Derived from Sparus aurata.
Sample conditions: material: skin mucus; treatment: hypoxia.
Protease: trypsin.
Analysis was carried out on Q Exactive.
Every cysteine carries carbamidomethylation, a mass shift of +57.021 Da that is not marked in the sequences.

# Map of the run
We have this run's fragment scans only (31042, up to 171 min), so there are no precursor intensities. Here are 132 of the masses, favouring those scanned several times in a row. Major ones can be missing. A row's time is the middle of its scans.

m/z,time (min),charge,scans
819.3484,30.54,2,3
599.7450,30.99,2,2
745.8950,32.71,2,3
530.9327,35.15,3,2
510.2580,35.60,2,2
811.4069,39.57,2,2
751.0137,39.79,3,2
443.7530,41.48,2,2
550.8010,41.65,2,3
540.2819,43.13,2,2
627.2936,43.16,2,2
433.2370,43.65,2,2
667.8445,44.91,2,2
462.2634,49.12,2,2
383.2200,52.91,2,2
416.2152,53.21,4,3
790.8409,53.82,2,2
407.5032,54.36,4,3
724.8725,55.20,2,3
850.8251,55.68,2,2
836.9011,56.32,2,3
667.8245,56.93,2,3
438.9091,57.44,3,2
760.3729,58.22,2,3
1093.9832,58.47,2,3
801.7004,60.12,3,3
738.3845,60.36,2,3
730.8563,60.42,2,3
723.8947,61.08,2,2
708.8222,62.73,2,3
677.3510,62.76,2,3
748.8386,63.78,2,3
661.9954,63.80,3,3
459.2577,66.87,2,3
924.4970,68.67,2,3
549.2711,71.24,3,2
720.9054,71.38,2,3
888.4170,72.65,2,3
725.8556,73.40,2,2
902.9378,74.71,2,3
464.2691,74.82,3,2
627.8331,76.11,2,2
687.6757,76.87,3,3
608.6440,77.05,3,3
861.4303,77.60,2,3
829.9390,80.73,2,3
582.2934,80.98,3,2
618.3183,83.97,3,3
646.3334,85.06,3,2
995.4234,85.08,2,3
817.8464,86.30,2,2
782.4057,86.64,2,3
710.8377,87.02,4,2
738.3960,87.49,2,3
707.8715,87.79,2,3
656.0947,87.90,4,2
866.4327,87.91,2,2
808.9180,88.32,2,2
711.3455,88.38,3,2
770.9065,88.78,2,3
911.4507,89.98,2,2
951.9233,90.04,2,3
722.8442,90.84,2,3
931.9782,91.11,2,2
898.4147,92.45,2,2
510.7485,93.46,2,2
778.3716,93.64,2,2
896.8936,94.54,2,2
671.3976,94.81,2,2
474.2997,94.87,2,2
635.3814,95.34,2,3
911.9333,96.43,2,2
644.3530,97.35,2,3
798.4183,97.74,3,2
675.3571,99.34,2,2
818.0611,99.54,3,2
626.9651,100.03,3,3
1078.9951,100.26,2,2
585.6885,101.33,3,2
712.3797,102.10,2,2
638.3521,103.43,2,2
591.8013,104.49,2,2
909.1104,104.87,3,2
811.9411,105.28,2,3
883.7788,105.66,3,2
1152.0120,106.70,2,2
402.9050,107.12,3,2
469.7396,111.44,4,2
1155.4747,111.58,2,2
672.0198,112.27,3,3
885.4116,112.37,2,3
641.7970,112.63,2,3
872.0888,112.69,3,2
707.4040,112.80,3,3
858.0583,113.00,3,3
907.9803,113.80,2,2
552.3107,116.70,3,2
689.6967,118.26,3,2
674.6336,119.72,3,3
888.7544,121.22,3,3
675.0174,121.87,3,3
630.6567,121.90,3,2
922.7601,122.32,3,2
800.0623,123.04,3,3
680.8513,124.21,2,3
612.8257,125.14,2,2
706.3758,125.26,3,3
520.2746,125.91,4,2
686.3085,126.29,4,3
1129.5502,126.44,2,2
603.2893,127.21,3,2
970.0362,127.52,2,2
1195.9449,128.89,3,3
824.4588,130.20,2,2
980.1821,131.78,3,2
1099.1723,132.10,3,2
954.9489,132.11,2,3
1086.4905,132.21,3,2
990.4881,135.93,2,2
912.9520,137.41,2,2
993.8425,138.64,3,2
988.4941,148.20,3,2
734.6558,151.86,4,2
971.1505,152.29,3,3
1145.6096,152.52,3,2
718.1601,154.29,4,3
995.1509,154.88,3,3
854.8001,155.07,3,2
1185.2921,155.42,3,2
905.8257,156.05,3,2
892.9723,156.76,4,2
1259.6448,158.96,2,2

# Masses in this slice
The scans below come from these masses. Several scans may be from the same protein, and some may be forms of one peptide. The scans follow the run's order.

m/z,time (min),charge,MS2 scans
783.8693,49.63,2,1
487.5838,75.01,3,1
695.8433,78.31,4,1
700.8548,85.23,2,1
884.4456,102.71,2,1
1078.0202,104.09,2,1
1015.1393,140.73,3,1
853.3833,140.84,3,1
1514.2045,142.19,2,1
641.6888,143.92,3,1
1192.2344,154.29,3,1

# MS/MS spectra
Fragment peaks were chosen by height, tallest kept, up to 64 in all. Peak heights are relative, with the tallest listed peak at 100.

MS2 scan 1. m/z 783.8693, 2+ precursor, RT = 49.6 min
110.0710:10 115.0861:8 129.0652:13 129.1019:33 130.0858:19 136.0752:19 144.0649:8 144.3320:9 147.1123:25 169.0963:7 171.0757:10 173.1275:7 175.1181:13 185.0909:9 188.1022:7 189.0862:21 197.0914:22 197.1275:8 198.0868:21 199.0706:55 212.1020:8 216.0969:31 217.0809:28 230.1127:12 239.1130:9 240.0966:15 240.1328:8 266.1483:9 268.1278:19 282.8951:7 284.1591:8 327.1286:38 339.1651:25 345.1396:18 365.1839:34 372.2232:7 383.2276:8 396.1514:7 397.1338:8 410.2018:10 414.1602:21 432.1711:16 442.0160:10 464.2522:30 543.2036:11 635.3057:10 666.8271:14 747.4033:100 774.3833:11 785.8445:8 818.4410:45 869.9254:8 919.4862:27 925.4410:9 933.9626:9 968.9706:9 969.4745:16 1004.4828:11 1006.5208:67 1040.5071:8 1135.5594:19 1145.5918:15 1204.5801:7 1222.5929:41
Labelled peaks: 147.1123 y1; 365.1839 y3; 464.2522 y4; 747.4033 y7; 818.4410 y8; 919.4862 y9; 1006.5208 y10; 1135.5594 y11; 1222.5929 y12; 217.0809 b2; 345.1396 b3; 432.1711 b4; 129.1019 y1-H2O; 130.0858 y1-NH3; 1204.5801 y12-H2O; 666.8271 y13-H2O++; 199.0706 b2-H2O; 327.1286 b3-H2O; 414.1602 b4-H2O; 543.2036 b5-H2O; 189.0862 a2; 169.0963 internal AP; 185.0909 internal PS; 188.1022 internal QS-CO; 198.0868 internal QS-H2O; 212.1020 internal TQ-H2O; 216.0969 internal QS; 230.1127 internal TQ; 266.1483 internal PSV-H2O; 284.1591 internal PSV; 383.2276 internal PSVV
Match: DTQSESTAPSVVSMK (99%)

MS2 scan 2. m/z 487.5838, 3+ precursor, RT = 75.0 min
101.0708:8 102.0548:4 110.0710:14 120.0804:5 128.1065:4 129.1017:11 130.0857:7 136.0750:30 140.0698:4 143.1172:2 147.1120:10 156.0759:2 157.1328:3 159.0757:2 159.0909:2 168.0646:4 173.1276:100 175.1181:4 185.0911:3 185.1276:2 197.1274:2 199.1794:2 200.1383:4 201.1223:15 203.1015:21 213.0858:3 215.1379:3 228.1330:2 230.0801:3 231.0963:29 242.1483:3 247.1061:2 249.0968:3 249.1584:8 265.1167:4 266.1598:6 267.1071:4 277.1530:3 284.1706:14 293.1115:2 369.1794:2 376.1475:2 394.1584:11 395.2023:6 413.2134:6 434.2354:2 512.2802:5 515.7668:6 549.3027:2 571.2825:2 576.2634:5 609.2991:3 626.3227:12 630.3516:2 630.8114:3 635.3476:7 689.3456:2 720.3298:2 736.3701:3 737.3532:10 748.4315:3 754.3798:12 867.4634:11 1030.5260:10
Labelled peaks: 147.1120 y1; 284.1706 y2; 413.2134 y3; 512.2802 y4; 626.3227 y5; 754.3798 y6; 867.4634 y7; 434.2354 y7++; 1030.5260 y8; 515.7668 y8++; 630.8114 y10++; 201.1223 b2; 129.1017 y1-H2O; 130.0857 y1-NH3; 266.1598 y2-H2O; 395.2023 y3-H2O; 609.2991 y5-NH3; 736.3701 y6-H2O; 737.3532 y6-NH3; 369.1794 y6-NH3++; 571.2825 y9-H2O++; 576.2634 b5-H2O; 689.3456 b6-H2O; 173.1276 a2; 197.1274 internal LT-H2O; 203.1015 internal TE-CO; 213.0858 internal TE-H2O; 215.1379 internal LT; 231.0963 internal TE; 242.1483 internal LQ; 249.0968 internal EH-H2O; 249.1584 internal YL-CO; 265.1167 internal EY-CO; 267.1071 internal EH; 277.1530 internal YL; 293.1115 internal EY; 376.1475 internal TEY-H2O; 394.1584 internal TEY; 101.0708 Q immonium; 102.0548 E immonium; 110.0710 H immonium; 136.0750 Y immonium
Match: SLTEYLQNVEHK (99%)

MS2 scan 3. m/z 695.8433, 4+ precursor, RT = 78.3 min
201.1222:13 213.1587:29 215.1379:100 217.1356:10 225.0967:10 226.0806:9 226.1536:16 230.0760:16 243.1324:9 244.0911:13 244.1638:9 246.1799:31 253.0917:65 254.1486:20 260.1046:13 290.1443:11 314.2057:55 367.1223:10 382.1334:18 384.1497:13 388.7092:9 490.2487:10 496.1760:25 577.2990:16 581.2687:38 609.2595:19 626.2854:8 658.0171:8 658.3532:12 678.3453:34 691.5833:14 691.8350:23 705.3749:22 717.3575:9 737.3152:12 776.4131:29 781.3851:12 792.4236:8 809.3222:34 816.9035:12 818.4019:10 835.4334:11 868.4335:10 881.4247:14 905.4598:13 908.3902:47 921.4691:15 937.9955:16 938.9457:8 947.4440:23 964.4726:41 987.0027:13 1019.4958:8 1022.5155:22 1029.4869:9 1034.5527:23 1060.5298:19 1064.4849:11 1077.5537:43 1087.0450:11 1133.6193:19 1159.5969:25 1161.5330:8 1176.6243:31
Labelled peaks: 246.1799 y2; 490.2487 y4; 705.3749 y6; 776.4131 y7; 388.7092 y7++; 905.4598 y8; 1019.4958 y9; 987.0027 y17++; 1022.5155 y18++; 253.0917 b2; 382.1334 b3; 496.1760 b4; 609.2595 b5; 737.3152 b6; 717.3575 b12++; 781.3851 b13++; 816.9035 b14++; 881.4247 b15++; 1029.4869 b18-H2O++; 225.0967 a2; 581.2687 a5; 691.5833 prec-NH3++++; 691.8350 prec-NH3++++ isotope
Match: DHENLQAELNRLQAENEASKDEVK (99%)

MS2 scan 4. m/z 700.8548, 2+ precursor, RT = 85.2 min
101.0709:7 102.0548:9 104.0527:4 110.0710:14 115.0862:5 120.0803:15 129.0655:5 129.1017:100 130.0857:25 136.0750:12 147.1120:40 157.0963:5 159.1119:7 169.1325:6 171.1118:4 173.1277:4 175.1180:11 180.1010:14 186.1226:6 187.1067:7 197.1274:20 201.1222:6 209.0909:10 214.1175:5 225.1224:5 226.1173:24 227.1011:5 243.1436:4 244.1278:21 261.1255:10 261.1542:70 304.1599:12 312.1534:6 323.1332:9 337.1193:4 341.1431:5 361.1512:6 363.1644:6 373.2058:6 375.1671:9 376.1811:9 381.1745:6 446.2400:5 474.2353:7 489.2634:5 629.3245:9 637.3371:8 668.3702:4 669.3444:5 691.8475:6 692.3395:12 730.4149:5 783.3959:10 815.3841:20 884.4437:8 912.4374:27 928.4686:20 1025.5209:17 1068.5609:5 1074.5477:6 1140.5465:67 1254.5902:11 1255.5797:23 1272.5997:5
Labelled peaks: 147.1120 y1; 261.1542 y2; 376.1811 y3; 489.2634 y4; 225.1224 b2; 312.1534 b3; 668.3702 b6; 783.3959 b7; 912.4374 b8; 1025.5209 b9; 1140.5465 b10; 1254.5902 b11; 129.1017 y1-H2O; 130.0857 y1-NH3; 243.1436 y2-H2O; 244.1278 y2-NH3; 381.1745 b4-H2O; 197.1274 a2; 884.4437 a8; 691.8475 prec-H2O++; 692.3395 prec-NH3++; 173.1277 internal IS-CO; 201.1222 internal IS; 101.0709 Q immonium; 102.0548 E immonium
Match: [-17.0265]-QISSLRDELDNK (99%)

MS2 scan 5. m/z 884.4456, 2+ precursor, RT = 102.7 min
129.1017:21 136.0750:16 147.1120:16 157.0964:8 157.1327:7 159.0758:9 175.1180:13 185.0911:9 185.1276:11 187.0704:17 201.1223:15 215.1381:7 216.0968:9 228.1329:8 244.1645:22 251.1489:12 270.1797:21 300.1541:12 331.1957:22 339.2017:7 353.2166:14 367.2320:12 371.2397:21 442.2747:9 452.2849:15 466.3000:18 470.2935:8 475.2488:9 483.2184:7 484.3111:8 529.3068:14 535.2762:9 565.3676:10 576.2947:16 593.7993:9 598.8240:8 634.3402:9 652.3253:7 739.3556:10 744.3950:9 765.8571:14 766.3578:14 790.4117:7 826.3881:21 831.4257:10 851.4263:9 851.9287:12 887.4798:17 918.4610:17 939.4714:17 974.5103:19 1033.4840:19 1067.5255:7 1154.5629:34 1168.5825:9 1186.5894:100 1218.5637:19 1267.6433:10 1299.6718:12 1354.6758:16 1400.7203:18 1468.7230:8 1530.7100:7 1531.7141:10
Labelled peaks: 147.1120 y1; 331.1957 y3; 475.2488 y5; 576.2947 y6; 739.3556 y7; 826.3881 y8; 939.4714 y9; 1067.5255 y10; 1154.5629 y11; 1267.6433 y12; 1354.6758 y13; 1468.7230 y14; 187.0704 b2; 300.1541 b3; 129.1017 y1-H2O; 483.2184 b5-H2O; 159.0758 a2; 136.0750 Y immonium
Match: DALNSLSQLSYTGSPSK (99%)

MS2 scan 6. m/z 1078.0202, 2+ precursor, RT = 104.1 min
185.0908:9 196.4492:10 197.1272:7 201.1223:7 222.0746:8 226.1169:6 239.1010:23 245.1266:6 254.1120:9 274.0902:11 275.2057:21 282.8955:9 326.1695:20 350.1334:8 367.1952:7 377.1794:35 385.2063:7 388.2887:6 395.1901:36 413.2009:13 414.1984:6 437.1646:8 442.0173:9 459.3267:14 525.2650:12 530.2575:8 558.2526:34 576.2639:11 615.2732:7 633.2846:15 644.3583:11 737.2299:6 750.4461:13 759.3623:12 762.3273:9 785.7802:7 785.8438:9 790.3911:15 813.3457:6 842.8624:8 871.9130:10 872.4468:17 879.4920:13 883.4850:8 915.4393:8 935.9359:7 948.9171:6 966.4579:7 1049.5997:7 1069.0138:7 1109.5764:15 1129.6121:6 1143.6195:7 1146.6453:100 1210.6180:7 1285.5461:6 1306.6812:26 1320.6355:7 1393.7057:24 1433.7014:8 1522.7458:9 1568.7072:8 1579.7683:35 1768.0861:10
Labelled peaks: 275.2057 y2; 388.2887 y3; 459.3267 y4; 750.4461 y6; 879.4920 y7; 1049.5997 y9; 1146.6453 y10; 1306.6812 y11; 1393.7057 y12; 1522.7458 y13; 1579.7683 y14; 790.3911 y14++; 871.9130 y15++; 915.4393 y16++; 326.1695 b3; 413.2009 b4; 576.2639 b5; 633.2846 b6; 762.3273 b7; 1129.6121 y10-NH3; 395.1901 b4-H2O; 558.2526 b5-H2O; 615.2732 b6-H2O; 197.1272 a2; 385.2063 a4; 1069.0138 prec-H2O++; 350.1334 internal YGE; 437.1646 internal SYGE; 525.2650 internal PGLEQ
Match: [-17.0265]-QLTSYGESCPGLEQYAIKK (99%)

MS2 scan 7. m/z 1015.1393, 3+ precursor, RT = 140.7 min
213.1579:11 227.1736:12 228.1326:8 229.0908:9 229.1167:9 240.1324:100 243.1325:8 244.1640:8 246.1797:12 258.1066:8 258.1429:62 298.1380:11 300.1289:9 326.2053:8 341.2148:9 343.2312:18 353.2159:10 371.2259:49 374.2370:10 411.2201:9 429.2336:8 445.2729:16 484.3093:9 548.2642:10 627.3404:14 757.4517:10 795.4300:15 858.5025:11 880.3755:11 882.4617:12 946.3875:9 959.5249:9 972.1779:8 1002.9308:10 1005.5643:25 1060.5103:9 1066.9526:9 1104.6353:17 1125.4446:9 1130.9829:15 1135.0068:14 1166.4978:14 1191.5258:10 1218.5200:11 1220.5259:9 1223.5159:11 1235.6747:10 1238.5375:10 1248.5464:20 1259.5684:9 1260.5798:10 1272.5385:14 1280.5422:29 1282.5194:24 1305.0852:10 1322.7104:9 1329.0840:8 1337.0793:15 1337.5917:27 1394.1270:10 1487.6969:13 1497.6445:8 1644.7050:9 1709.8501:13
Labelled peaks: 246.1797 y2; 374.2370 y3; 445.2729 y4; 1282.5194 y11; 1497.6445 y13; 1644.7050 y14; 880.3755 y15++; 1066.9526 y18++; 1130.9829 y19++; 1166.4978 y20++; 1223.5159 y21++; 1280.5422 y22++; 1337.0793 y23++; 258.1429 b3; 371.2259 b4; 484.3093 b5; 1218.5200 y11-CH4SO; 1191.5258 y21-CH4SO++; 1248.5464 y22-CH4SO++; 1305.0852 y23-CH4SO++; 240.1324 b3-H2O; 353.2159 b4-H2O; 343.2312 a4; 213.1579 internal VL; 227.1736 internal LI; 228.1326 internal IN; 229.0908 internal NN; 243.1325 internal EL; 258.1066 internal QE; 300.1289 internal NNA; 341.2148 internal LIN; 1337.5917 y23++ isotope
Match: GTVLINNAQELMDFSKGEEDM[+15.9949]MEAQVK (50%) or GTVLINNAQELMDFSKGEEDMM[+15.9949]EAQVK (45%)

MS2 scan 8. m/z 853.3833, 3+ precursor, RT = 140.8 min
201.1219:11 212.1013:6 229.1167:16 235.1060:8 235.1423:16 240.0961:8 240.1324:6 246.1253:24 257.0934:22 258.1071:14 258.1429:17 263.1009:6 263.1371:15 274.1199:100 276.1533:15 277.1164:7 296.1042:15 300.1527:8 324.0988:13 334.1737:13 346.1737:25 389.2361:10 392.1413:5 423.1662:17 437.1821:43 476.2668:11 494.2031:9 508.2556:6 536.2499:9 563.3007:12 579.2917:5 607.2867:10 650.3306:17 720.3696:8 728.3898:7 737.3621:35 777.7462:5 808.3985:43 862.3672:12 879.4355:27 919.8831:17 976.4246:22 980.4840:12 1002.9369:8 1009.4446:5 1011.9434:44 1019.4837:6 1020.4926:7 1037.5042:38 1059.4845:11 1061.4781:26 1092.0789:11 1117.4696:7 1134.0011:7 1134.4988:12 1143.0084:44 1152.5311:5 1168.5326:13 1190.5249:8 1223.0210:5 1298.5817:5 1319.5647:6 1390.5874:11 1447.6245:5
Labelled peaks: no ion series assigned
Match: no confident match

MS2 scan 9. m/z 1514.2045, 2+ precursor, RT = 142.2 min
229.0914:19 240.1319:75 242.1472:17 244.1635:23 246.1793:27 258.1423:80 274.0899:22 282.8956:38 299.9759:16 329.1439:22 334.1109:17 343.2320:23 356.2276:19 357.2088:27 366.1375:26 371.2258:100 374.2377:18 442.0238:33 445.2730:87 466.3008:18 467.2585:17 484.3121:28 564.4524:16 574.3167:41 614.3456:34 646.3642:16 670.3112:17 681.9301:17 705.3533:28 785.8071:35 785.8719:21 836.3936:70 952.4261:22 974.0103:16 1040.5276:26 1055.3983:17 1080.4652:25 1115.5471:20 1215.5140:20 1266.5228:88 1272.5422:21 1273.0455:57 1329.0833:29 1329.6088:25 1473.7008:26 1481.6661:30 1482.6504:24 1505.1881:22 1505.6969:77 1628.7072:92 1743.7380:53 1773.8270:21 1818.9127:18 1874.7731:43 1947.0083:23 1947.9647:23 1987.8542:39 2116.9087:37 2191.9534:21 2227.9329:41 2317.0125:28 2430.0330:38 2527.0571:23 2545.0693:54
Labelled peaks: 246.1793 y2; 374.2377 y3; 445.2730 y4; 574.3167 y5; 705.3533 y6; 836.3936 y7; 1080.4652 y9; 1266.5228 y11; 1481.6661 y13; 1628.7072 y14; 1743.7380 y15; 1874.7731 y16; 1987.8542 y17; 2116.9087 y18; 2430.0330 y21; 1215.5140 y21++; 1272.5422 y22++; 1329.0833 y23++; 258.1423 b3; 371.2258 b4; 484.3121 b5; 1040.5276 b10; 1818.9127 b17; 1947.9647 b18; 356.2276 y3-H2O; 357.2088 y3-NH3; 2227.9329 y19-NH3; 2527.0571 y22-NH3; 240.1319 b3-H2O; 466.3008 b5-H2O; 343.2320 a4; 1505.1881 prec-H2O++; 1505.6969 prec-NH3++; 229.0914 internal NN; 329.1439 internal AQE; 1273.0455 y22++ isotope
Match: GTVLINNAQELMDFSKGEEDMMEAQVK (99%)

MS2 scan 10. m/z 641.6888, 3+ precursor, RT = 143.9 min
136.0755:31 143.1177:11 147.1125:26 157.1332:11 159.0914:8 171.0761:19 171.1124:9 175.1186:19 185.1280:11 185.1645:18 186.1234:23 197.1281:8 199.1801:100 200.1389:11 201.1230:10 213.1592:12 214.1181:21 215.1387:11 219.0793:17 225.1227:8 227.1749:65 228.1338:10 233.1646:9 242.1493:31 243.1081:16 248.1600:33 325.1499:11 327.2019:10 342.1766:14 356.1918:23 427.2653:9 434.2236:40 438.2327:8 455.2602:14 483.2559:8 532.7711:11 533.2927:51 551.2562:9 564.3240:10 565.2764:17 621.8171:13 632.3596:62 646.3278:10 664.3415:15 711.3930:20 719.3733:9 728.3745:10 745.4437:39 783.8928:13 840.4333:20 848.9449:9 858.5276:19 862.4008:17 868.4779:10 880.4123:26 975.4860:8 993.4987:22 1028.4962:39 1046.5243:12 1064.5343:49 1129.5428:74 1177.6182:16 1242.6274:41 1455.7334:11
Labelled peaks: 147.1125 y1; 564.3240 y4; 711.3930 y5; 840.4333 y6; 1028.4962 y8; 1129.5428 y9; 565.2764 y9++; 1242.6274 y10; 621.8171 y10++; 1455.7334 y12; 728.3745 y12++; 848.9449 y14++; 227.1749 b2; 719.3733 y12-H2O++; 783.8928 y13-NH3++; 199.1801 a2; 327.2019 internal NVI; 342.1766 internal QNV; 356.1918 internal LQN; 455.2602 internal LQNV
Match: ILLQNVITGMEFNFRK (99%)
Further peaks fit a co-eluting peptide: EGNLHISELALLVVGETK, 3+, precursor 641.36. Ions: 248.1600 y2; 434.2236 y4; 533.2927 y5; 551.2562 b5; 632.3596 y6; 664.3415 b6; 745.4437 y7; 858.5276 y8; 880.4123 b8; 993.4987 b9; 1064.5343 b10; 1177.6182 b11

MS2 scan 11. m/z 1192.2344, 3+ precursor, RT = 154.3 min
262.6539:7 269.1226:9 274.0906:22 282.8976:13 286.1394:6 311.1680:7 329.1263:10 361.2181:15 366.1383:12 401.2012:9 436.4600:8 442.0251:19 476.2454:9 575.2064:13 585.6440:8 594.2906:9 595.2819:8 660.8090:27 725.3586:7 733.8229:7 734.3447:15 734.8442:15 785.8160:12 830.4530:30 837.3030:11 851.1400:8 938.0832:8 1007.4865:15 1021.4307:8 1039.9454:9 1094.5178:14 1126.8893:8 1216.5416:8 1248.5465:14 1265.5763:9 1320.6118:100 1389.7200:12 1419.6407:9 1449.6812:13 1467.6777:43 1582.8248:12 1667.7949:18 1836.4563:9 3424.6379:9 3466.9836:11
Labelled peaks: 361.2181 y3; 476.2454 y4; 1007.4865 y9; 1094.5178 y10; 1320.6118 y12; 660.8090 y12++; 1467.6777 y13; 734.3447 y13++; 1667.7949 y15; 1265.5763 b11; 575.2064 b5-NH3; 837.3030 b7-NH3; 1021.4307 b9-NH3; 1248.5465 b11-NH3; 401.2012 internal VDSV; 734.8442 y13++ isotope
Match: QYGNEDFLANLIAQACVSIFPESGNFNVDSVR (90%)

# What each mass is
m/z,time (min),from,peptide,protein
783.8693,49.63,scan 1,DTQSESTAPSVVSMK,"NACHT, LRR and PYD domains-containing protein 5-like (A0A671TP04)"
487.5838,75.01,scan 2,SLTEYLQNVEHK,KIF5B
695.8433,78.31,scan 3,DHENLQAELNRLQAENEASKDEVK,KIF5B
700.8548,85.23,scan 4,[-17.0265]-QISSLRDELDNK,KIF5B
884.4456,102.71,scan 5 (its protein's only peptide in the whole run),DALNSLSQLSYTGSPSK,rai14 (rests on one peptide)
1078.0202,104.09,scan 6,[-17.0265]-QLTSYGESCPGLEQYAIKK,CCT8
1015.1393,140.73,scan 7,GTVLINNAQELMDFSKGEEDM[+15.9949]MEAQVK (site uncertain),CCT8
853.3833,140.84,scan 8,no label,-
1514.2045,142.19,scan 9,GTVLINNAQELMDFSKGEEDMMEAQVK,CCT8
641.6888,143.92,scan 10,ILLQNVITGMEFNFRK,Metalloendopeptidase (A0A671UL10)
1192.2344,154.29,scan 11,QYGNEDFLANLIAQACVSIFPESGNFNVDSVR,CCT8

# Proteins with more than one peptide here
- Scans 2, 3 and 4: 3 peptides of Kinesin-like protein (KIF5B, A0A671WMP3). These scans cover residues 464-487, 645-656 and 713-724 of its 963 residues.
- Scans 6, 7, 9 and 11: 3 peptides of T-complex protein 1 subunit theta (CCT8, A0A671WRU4). These scans cover residues 172-203, 255-281 and 422-440 of its 557 residues.